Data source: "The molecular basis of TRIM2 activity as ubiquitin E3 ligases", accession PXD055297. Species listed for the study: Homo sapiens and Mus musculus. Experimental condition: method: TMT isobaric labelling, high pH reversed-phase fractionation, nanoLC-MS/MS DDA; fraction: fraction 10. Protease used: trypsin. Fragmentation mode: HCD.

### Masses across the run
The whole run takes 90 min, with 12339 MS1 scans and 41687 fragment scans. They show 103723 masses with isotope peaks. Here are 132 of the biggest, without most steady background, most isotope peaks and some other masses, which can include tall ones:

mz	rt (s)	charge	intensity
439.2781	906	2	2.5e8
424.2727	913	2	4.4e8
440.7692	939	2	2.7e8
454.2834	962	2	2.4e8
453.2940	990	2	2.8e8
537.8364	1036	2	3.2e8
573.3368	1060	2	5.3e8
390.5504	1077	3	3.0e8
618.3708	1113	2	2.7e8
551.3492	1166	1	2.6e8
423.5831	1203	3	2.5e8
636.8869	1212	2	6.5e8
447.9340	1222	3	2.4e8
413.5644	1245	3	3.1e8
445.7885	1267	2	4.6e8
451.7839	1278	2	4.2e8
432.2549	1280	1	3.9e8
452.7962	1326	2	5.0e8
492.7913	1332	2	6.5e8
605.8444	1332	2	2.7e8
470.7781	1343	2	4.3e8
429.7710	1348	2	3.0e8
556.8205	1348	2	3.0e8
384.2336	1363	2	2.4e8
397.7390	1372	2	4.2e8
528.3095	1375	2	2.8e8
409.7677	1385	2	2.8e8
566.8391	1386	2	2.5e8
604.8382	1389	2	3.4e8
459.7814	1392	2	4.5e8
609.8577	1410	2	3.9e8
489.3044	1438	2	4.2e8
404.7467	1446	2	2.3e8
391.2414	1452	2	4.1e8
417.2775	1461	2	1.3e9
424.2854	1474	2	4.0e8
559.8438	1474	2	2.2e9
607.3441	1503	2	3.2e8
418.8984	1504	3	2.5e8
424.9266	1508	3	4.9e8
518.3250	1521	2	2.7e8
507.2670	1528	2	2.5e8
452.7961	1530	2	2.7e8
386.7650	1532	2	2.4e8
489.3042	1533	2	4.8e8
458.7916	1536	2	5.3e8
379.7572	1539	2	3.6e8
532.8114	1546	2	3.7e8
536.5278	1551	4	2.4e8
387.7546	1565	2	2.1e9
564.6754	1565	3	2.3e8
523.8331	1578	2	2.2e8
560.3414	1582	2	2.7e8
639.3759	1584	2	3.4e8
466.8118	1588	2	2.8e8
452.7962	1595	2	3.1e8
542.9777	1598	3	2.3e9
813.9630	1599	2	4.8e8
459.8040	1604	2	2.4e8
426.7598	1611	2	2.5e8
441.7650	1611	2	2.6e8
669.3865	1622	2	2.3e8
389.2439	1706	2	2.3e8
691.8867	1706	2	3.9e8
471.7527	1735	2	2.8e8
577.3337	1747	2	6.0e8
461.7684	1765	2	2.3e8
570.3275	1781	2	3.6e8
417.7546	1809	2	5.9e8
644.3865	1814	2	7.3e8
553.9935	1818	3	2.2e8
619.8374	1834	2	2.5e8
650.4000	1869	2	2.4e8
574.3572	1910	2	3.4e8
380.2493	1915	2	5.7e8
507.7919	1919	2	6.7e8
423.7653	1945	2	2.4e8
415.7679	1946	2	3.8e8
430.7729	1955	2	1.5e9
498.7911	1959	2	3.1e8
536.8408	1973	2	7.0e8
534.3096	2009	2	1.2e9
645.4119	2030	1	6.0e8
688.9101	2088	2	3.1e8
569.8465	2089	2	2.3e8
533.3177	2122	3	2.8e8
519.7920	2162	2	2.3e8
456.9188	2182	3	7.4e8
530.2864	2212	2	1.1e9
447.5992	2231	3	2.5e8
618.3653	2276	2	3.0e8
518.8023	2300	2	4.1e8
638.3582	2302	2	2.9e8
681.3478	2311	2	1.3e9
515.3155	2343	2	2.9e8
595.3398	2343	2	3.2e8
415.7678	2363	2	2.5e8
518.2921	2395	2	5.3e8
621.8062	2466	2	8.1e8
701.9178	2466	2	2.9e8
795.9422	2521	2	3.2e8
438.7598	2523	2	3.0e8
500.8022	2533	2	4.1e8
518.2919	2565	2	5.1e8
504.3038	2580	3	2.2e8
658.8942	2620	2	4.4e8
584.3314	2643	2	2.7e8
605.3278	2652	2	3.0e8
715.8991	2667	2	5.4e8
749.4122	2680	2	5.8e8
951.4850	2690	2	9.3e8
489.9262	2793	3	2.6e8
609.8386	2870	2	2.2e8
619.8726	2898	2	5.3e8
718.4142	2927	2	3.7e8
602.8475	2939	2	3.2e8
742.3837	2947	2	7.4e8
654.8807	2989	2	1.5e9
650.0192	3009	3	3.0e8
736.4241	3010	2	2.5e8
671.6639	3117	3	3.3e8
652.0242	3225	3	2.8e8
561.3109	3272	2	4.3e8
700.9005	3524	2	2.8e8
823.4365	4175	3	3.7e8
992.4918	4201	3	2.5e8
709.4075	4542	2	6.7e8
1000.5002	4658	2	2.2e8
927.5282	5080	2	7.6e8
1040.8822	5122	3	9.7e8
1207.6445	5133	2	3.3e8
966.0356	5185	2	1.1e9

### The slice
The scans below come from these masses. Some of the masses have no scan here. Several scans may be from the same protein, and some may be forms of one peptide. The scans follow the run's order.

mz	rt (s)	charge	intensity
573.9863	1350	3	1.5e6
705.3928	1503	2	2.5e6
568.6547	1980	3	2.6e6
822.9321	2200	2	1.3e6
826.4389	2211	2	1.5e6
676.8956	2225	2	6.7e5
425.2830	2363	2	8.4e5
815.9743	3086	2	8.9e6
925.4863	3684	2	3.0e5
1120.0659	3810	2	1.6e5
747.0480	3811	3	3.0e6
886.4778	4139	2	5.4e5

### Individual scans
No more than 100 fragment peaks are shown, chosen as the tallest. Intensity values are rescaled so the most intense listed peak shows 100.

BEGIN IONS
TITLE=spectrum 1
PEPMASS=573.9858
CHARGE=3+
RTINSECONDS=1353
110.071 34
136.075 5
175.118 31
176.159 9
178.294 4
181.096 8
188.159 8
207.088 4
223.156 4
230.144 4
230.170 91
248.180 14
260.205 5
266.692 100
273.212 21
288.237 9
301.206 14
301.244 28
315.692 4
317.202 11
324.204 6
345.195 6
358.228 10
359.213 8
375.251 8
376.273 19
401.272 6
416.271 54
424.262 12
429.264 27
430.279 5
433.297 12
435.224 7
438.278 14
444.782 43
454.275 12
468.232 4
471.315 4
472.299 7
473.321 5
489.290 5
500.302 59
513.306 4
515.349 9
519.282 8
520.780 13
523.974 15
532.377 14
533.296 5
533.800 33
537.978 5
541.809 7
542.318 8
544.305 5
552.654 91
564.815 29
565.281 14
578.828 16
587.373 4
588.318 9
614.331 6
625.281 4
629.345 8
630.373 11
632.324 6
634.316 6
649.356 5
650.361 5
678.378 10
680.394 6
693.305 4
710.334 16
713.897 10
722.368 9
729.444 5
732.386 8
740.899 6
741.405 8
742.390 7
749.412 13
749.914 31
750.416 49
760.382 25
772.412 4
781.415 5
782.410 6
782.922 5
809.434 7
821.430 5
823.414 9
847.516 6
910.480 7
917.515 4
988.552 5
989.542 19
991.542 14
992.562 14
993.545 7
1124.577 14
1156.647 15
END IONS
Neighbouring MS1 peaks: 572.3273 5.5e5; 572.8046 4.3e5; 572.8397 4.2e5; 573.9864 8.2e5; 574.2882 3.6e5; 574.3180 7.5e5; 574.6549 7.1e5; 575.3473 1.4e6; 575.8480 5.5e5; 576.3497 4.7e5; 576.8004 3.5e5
Suggested sequence: [TMT6plex]-AGAAPM[Oxidation]ETVDK[TMT6plex]R, probability 99%
Protein: Selenoprotein H (Selenoh, Q3UQA7)
Peak labels: [(266.69, "y2^2"), (552.65, "precursor-CH4SO^3"), (230.17, "intact tag"), (500.30, "b4"), (175.12, "y1"), (429.26, "b3"), (273.21, "a1"), (1156.65, "y8-CH4SO"), (301.21, "b1"), (1124.58, "b10-CH4SO"), (532.38, "y2"), (424.26, "y5^2"), (630.37, "y3-NH3"), (358.23, "b2"), (515.35, "y2-NH3"), (910.48, "b8-CH4SO"), (809.43, "b7-CH4SO"), (324.20, "y3^2"), (401.27, "a3"), (680.39, "b6-CH4SO"), (847.52, "y5"), (729.44, "y4-NH3"), (315.69, "y3-NH3^2")]

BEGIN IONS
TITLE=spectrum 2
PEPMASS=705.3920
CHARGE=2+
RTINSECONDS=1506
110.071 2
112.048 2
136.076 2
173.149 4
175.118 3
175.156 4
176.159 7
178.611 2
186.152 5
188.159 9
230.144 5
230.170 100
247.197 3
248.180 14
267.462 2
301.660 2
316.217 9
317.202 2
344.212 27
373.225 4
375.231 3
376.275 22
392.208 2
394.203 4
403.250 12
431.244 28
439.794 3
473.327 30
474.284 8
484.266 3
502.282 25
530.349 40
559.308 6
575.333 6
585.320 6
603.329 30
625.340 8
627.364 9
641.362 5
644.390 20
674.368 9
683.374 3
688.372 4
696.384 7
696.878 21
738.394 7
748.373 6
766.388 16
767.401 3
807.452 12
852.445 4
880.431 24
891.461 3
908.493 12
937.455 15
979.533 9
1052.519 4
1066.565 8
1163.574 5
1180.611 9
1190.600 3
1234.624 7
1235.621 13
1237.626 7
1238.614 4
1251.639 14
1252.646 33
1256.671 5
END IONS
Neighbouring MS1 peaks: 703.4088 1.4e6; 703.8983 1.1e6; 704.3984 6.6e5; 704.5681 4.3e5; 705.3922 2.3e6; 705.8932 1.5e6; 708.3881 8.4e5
Suggested sequence: [TMT6plex]-NSATYNGPK[TMT6plex], probability 99%
Protein: Transcription initiation factor TFIID subunit 1 (Taf1, Q80UV9) (or a close relative)
Peak labels: [(230.17, "intact tag"), (530.35, "y3"), (473.33, "y2"), (603.33, "b4"), (431.24, "b2"), (344.21, "b1"), (502.28, "b3"), (880.43, "b6"), (376.28, "y1"), (696.88, "precursor-NH3^2"), (644.39, "y4"), (766.39, "b5"), (937.46, "b7"), (403.25, "a2"), (908.49, "y6"), (807.45, "y5"), (316.22, "a1"), (979.53, "y7"), (627.36, "y4-NH3"), (474.28, "a3"), (1066.57, "y8"), (738.39, "a5"), (696.38, "precursor-H2O^2"), (748.37, "b5-H2O"), (575.33, "a4"), (585.32, "b4-H2O"), (852.45, "a6"), (484.27, "b3-H2O"), (136.08, "Imm-Y")]

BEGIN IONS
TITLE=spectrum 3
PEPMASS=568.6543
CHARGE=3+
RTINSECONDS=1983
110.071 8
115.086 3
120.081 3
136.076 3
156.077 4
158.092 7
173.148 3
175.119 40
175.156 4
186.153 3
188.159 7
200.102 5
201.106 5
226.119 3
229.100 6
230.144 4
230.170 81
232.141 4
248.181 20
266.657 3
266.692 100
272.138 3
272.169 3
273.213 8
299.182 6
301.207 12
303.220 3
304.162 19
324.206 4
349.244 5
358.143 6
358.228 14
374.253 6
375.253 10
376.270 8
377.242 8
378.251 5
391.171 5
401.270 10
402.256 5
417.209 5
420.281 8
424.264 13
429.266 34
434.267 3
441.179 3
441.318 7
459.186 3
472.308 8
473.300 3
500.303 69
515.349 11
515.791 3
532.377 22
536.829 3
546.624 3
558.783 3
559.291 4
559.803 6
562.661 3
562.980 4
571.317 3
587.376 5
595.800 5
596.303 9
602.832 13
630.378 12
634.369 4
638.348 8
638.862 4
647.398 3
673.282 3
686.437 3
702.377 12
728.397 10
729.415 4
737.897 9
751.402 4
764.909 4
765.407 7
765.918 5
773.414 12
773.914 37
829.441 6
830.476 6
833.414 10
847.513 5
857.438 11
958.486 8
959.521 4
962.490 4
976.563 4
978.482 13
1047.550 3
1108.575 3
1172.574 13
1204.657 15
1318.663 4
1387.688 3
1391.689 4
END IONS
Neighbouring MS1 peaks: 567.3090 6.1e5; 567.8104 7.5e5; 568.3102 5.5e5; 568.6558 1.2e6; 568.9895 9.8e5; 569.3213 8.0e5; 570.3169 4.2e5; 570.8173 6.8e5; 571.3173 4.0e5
Relative to scan 1, this peptide measures about 15.99 Da lighter. Recurring here: scan 1's b3, b4, y1, y2, y2^2, y3^2, y5 and y5^2.
Suggested sequence: [TMT6plex]-AGAAPMETVDK[TMT6plex]R, probability 99%
Protein: Selenoprotein H (Selenoh, Q3UQA7)
Peak labels: [(266.69, "y2^2"), (230.17, "intact tag"), (500.30, "b4"), (175.12, "y1"), (429.27, "b3"), (532.38, "y2"), (1204.66, "y8"), (358.23, "b2"), (602.83, "y8^2"), (424.26, "y5^2"), (1172.57, "b10"), (702.38, "y11^2"), (630.38, "y3-NH3"), (301.21, "b1"), (857.44, "b7"), (515.35, "y2-NH3"), (728.40, "b6"), (401.27, "a3"), (638.35, "y9^2"), (472.31, "a4"), (958.49, "b8"), (273.21, "a1"), (158.09, "y1-NH3"), (829.44, "a7"), (358.14, "internal PME"), (229.10, "internal PM"), (847.51, "y5"), (201.11, "internal PM-CO"), (200.10, "internal GAA"), (324.21, "y3^2"), (562.98, "precursor-NH3^3"), (976.56, "y6"), (673.28, "internal PMETVD"), (647.40, "y3")]

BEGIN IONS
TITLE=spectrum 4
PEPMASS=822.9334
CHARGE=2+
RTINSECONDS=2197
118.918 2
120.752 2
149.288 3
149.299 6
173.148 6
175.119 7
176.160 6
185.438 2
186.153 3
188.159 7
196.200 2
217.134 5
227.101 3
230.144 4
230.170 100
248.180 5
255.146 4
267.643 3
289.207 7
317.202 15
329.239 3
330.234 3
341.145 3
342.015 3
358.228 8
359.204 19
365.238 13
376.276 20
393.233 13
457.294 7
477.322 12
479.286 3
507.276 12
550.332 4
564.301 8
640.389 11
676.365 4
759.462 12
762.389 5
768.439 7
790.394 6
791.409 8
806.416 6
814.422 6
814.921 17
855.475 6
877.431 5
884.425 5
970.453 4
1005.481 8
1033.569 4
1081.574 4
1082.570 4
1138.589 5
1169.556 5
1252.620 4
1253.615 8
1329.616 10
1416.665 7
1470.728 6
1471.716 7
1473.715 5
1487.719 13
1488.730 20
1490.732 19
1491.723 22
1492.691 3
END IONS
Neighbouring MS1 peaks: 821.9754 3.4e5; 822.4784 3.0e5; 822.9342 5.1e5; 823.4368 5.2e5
Suggested sequence: [TMT6plex]-YNGPESQYTK[TMT6plex], probability 99%
Protein: Transcription initiation factor TFIID subunit 1 (Taf1, Q80UV9) (or a close relative)
Peak labels: [(230.17, "intact tag"), (376.28, "y1"), (393.23, "b1"), (365.24, "a1"), (477.32, "y2"), (507.28, "b2"), (640.39, "y3"), (1005.48, "b7"), (564.30, "b3"), (768.44, "y4"), (790.39, "b5"), (855.48, "y5"), (814.42, "precursor-NH3^2"), (877.43, "b6"), (1138.59, "y8"), (1082.57, "y7 iso1"), (1081.57, "y7"), (1252.62, "y9"), (479.29, "a2")]

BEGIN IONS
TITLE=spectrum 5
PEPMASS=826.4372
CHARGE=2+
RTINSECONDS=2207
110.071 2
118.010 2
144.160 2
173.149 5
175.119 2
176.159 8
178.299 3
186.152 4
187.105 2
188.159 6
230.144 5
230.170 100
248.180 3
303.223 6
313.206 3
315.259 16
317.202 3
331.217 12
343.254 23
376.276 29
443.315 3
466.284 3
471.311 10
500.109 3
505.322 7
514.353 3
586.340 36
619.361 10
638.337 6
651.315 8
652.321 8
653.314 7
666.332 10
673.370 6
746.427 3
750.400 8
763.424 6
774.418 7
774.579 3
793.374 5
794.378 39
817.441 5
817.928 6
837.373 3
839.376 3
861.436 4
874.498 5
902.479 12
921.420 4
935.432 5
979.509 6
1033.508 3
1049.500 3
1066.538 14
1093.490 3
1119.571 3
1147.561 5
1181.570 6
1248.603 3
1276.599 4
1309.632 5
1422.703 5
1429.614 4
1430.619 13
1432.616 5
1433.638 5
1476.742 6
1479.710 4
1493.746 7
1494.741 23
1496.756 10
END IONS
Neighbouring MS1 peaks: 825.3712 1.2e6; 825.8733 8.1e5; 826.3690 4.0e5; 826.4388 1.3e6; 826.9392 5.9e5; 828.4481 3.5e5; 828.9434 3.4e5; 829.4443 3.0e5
Suggested sequence: [TMT6plex]-LQDSTQMNEK[TMT6plex], probability 99%
Protein: Cullin-2 (Cul2, Q9D4H8)
Peak labels: [(230.17, "intact tag"), (586.34, "b3"), (376.28, "y1"), (343.25, "b1"), (315.26, "a1"), (1066.54, "y7"), (902.48, "b6"), (619.36, "y3"), (471.31, "b2"), (750.40, "y4"), (774.42, "b5"), (505.32, "y2"), (979.51, "y6"), (817.93, "precursor-NH3^2"), (1181.57, "y8"), (673.37, "b4"), (1309.63, "y9"), (817.44, "precursor-H2O^2"), (1147.56, "b8"), (861.44, "y5-NH3"), (1276.60, "b9"), (1033.51, "b7"), (1119.57, "a8"), (1248.60, "a9"), (746.43, "a5"), (443.32, "a2")]

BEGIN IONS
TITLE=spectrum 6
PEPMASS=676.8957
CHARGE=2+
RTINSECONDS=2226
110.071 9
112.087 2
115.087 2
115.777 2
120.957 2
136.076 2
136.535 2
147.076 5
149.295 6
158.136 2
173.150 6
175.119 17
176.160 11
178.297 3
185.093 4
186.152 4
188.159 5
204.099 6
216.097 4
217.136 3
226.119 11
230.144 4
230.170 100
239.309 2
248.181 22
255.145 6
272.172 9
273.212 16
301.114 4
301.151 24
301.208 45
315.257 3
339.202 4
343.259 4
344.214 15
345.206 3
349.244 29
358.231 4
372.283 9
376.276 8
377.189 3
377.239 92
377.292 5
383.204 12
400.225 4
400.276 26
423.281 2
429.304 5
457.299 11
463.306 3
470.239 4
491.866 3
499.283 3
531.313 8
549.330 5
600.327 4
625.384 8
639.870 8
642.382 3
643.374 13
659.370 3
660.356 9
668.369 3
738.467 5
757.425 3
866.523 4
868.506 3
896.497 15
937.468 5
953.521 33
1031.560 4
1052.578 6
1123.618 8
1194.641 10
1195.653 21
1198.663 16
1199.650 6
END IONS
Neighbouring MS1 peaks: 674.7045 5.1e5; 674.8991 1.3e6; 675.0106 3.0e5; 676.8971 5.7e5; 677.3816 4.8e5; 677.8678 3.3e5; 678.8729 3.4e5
Suggested sequence: [TMT6plex]-AVPQLQSPQR, probability 85%
Protein: Disintegrin and metalloproteinase domain-containing protein 12 (Adam12, Q61824)
Peak labels: [(230.17, "intact tag"), (301.21, "b1"), (953.52, "y8"), (400.28, "b2"), (175.12, "y1"), (273.21, "a1"), (383.20, "y3-NH3"), (372.28, "a2"), (625.38, "b4"), (1052.58, "y9"), (738.47, "b5"), (339.20, "internal PQL"), (866.52, "b6"), (400.23, "y3"), (470.24, "y4-NH3"), (112.09, "Imm-R-NH3")]

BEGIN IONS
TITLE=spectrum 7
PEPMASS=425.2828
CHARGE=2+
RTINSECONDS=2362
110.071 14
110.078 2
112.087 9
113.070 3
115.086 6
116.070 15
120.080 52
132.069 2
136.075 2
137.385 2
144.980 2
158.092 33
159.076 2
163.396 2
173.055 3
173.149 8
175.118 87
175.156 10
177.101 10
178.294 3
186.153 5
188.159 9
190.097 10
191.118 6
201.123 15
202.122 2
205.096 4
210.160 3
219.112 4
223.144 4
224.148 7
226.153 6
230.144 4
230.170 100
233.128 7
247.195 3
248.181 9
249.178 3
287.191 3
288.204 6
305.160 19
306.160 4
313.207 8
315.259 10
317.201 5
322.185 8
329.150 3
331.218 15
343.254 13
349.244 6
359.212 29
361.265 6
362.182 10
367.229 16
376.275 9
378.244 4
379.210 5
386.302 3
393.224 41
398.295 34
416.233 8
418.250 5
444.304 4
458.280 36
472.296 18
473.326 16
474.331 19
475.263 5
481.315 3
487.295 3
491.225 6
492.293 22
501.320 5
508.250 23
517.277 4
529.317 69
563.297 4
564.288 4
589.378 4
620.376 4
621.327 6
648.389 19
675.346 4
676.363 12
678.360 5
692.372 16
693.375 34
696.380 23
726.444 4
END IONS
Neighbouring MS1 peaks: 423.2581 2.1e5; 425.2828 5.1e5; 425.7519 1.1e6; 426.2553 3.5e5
Suggested sequence: unknown

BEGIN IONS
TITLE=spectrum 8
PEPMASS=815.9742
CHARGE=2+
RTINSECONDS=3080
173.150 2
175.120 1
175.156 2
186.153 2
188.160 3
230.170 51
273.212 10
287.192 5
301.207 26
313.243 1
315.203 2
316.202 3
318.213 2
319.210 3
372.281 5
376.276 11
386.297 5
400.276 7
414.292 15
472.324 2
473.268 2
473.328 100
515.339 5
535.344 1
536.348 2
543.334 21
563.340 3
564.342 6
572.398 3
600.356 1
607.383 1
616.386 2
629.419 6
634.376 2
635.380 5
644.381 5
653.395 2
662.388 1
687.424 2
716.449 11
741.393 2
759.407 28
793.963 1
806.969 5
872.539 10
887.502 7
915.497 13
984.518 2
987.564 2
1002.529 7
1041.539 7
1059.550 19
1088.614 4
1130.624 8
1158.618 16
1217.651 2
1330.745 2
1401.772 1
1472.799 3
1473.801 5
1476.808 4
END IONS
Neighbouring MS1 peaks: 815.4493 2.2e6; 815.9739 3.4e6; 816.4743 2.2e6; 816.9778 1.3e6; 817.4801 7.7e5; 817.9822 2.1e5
Suggested sequence: [TMT6plex]-ALETDGVSGVPK[TMT6plex], probability 99%
Protein: Polycomb protein Suz12 (Suz12, Q80U70)
Peak labels: [(473.33, "y2"), (230.17, "intact tag"), (759.41, "b5"), (301.21, "b1"), (543.33, "b3"), (1059.55, "b9"), (1158.62, "b10"), (414.29, "b2"), (915.50, "b7"), (716.45, "y5"), (376.28, "y1"), (273.21, "a1"), (872.54, "y7"), (1130.62, "a10"), (887.50, "a7"), (1002.53, "b8"), (1041.54, "b9-H2O"), (629.42, "y4"), (515.34, "a3"), (386.30, "a2"), (644.38, "b4"), (806.97, "precursor-H2O^2"), (1088.61, "y9"), (572.40, "y3"), (1217.65, "y10"), (987.56, "y8"), (984.52, "b8-H2O"), (741.39, "b5-H2O"), (616.39, "a4"), (1330.75, "y11")]

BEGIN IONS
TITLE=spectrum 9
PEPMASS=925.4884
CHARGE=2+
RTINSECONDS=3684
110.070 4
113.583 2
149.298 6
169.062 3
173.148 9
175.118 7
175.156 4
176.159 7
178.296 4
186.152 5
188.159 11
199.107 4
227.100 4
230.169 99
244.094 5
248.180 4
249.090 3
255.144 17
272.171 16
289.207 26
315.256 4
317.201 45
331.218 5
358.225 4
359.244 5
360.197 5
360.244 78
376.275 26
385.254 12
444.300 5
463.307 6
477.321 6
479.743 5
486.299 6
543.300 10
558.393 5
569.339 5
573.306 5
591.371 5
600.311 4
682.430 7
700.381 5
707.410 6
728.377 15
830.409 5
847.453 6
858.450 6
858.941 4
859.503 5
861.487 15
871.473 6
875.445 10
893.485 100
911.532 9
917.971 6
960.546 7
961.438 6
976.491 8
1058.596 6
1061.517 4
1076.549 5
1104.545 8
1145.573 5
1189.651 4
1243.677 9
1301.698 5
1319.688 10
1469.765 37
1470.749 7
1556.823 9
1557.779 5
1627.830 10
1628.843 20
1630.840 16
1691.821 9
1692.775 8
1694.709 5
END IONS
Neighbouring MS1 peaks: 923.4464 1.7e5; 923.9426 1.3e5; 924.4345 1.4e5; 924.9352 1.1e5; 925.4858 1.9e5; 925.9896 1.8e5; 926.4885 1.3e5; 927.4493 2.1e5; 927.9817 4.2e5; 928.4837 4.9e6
Suggested sequence: [TMT6plex]-SPEGQFTQLM[Oxidation]TLPR, probability 99%
Protein: Phosphatidate cytidylyltransferase, mitochondrial (Tamm41, Q3TUH1)
Peak labels: [(893.49, "precursor-CH4SO^2"), (230.17, "intact tag"), (317.20, "b1"), (1469.77, "y13-CH4SO"), (289.21, "a1"), (255.14, "y2-NH3"), (272.17, "y2"), (728.38, "b5"), (385.25, "y3"), (543.30, "b3"), (875.45, "b6"), (1243.68, "y11-CH4SO"), (911.53, "y8-CH4SO"), (1104.55, "b8"), (976.49, "b7"), (175.12, "y1"), (1058.60, "y9-CH4SO"), (847.45, "a6"), (486.30, "y4"), (1076.55, "a8"), (700.38, "a5"), (569.34, "y5-CH4SO"), (600.31, "b4")]

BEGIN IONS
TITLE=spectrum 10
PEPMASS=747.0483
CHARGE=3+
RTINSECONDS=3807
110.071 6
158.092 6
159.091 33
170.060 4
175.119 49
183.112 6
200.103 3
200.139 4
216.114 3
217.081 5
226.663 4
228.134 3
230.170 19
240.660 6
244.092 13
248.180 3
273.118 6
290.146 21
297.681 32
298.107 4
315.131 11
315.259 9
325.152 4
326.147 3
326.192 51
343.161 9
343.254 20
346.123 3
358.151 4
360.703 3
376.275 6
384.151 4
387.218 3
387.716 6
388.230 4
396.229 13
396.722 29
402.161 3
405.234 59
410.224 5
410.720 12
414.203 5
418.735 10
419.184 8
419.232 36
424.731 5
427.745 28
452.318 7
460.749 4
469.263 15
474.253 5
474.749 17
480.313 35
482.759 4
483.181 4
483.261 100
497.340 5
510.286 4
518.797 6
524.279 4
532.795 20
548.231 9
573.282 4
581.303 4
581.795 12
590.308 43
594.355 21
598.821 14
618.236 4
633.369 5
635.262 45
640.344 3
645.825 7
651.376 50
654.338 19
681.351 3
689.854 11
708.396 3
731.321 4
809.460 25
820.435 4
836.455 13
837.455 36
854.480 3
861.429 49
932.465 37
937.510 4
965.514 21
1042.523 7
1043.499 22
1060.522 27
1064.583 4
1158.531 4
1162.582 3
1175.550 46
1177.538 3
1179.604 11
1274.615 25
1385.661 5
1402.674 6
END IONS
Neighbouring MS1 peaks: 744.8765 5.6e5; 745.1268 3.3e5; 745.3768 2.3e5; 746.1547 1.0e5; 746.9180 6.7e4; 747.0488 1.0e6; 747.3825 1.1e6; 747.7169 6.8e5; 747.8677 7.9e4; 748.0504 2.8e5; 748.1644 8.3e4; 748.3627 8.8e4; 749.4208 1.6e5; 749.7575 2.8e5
Suggested sequence: [TMT6plex]-LHNGWQVDQAILSEEDR, probability 99%
Protein: Thioredoxin-like protein 4A (Txnl4a, P83877)
Peak labels: [(483.26, "b6^2"), (326.19, "b4^2"), (651.38, "b4"), (175.12, "y1"), (861.43, "y7"), (1175.55, "y10"), (635.26, "y5"), (590.31, "b8^2"), (932.47, "y8"), (837.46, "b5"), (419.23, "b5^2"), (480.31, "b2"), (159.09, "Imm-W"), (297.68, "b3^2"), (1060.52, "y9"), (809.46, "a5"), (1274.62, "y11"), (1043.50, "y9-NH3"), (594.36, "b3"), (290.15, "y2"), (965.51, "b6"), (532.80, "b7^2"), (343.25, "b1"), (654.34, "b9^2"), (230.17, "intact tag"), (474.75, "b6-NH3^2"), (244.09, "internal DQ"), (410.72, "b5-NH3^2"), (581.80, "b8-NH3^2"), (689.85, "b10^2"), (315.13, "internal DQA"), (1179.60, "b8"), (315.26, "a1"), (343.16, "internal QVD"), (548.23, "y4"), (419.18, "y3"), (452.32, "a2"), (645.83, "b9-NH3^2"), (1042.52, "y9-H2O"), (1402.67, "y12"), (240.66, "b2^2"), (158.09, "y1-NH3"), (273.12, "y2-NH3"), (110.07, "Imm-H"), (474.25, "b6-H2O^2"), (410.22, "b5-H2O^2"), (1385.66, "y12-NH3"), (217.08, "internal SE"), (633.37, "b4-H2O"), (1064.58, "b7"), (200.14, "internal QV-CO"), (358.15, "internal NGW"), (618.24, "y5-NH3"), (581.30, "b8-H2O^2"), (1158.53, "y10-NH3"), (731.32, "y6-NH3"), (820.44, "b5-NH3"), (524.28, "b7-NH3^2"), (402.16, "y3-NH3"), (200.10, "internal QA"), (346.12, "internal SEE"), (1162.58, "b8-NH3"), (228.13, "internal QV")]

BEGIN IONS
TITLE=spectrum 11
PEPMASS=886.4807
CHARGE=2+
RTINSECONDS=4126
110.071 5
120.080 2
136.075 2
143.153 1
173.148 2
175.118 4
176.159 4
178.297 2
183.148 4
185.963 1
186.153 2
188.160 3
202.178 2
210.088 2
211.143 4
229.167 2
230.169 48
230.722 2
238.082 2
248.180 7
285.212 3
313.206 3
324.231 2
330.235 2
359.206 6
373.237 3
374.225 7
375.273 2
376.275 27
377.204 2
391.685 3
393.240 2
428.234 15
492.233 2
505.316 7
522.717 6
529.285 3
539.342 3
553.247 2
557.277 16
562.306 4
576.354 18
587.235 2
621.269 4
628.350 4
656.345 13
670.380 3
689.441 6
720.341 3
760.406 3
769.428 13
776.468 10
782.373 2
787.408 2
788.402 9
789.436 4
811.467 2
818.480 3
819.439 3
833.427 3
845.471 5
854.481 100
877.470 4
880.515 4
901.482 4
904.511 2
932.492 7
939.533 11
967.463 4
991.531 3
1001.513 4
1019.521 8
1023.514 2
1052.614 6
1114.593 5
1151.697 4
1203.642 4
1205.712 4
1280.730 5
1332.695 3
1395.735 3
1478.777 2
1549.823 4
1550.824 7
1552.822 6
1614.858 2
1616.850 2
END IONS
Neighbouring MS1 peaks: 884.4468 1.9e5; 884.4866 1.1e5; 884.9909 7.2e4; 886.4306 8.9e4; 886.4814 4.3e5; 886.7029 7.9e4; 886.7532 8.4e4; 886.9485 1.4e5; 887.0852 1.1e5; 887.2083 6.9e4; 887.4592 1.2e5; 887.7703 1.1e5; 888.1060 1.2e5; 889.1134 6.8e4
Suggested sequence: [TMT6plex]-M[Oxidation]DEVLYSIAEK[TMT6plex], probability 99%
Protein: Thioredoxin-like protein 4A (Txnl4a, P83877)
Peak labels: [(854.48, "precursor-CH4SO^2"), (230.17, "intact tag"), (376.28, "y1"), (576.35, "y3"), (557.28, "b3-CH4SO"), (428.23, "b2-CH4SO"), (656.35, "b4-CH4SO"), (769.43, "b5-CH4SO"), (939.53, "y6"), (776.47, "y5"), (1019.52, "b7-CH4SO"), (932.49, "b6-CH4SO"), (505.32, "y2"), (1052.61, "y7"), (689.44, "y4"), (1280.73, "y9"), (877.47, "precursor-H2O^2"), (1151.70, "y8"), (1203.64, "b9-CH4SO"), (621.27, "b3"), (1395.74, "y10"), (720.34, "b4"), (833.43, "b5"), (377.20, "b1"), (492.23, "b2"), (136.08, "Imm-Y")]

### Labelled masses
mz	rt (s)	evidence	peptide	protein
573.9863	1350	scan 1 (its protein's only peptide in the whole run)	[TMT6plex]-AGAAPM[Oxidation]ETVDK[TMT6plex]R	Selenoh (rests on one peptide)
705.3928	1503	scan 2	[TMT6plex]-NSATYNGPK[TMT6plex]	Taf1 (or a close relative)
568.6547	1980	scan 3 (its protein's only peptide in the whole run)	[TMT6plex]-AGAAPMETVDK[TMT6plex]R	Selenoh (rests on one peptide)
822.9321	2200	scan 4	[TMT6plex]-YNGPESQYTK[TMT6plex]	Taf1 (or a close relative)
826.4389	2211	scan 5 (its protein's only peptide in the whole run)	[TMT6plex]-LQDSTQMNEK[TMT6plex]	Cul2 (rests on one peptide)
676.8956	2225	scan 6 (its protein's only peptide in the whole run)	[TMT6plex]-AVPQLQSPQR	Adam12 (rests on one peptide)
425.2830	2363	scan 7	no label	-
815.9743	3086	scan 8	[TMT6plex]-ALETDGVSGVPK[TMT6plex]	Suz12
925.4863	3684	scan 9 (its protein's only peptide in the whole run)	[TMT6plex]-SPEGQFTQLM[Oxidation]TLPR	Tamm41 (rests on one peptide)
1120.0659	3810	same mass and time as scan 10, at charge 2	[TMT6plex]-LHNGWQVDQAILSEEDR	Txnl4a
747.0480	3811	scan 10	[TMT6plex]-LHNGWQVDQAILSEEDR	Txnl4a
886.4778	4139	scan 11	[TMT6plex]-M[Oxidation]DEVLYSIAEK[TMT6plex]	Txnl4a

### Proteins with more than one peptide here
- Scans 2 and 4: 2 peptides of Transcription initiation factor TFIID subunit 1 (Taf1, Q80UV9). These scans cover residues 1476-1484 and 1603-1612 of its 1891 residues. Each could also come from a close relative.
- Scans 10 and 11: 2 peptides of Thioredoxin-like protein 4A (Txnl4a, P83877). These scans cover residues 8-24 and 41-51 of its 142 residues.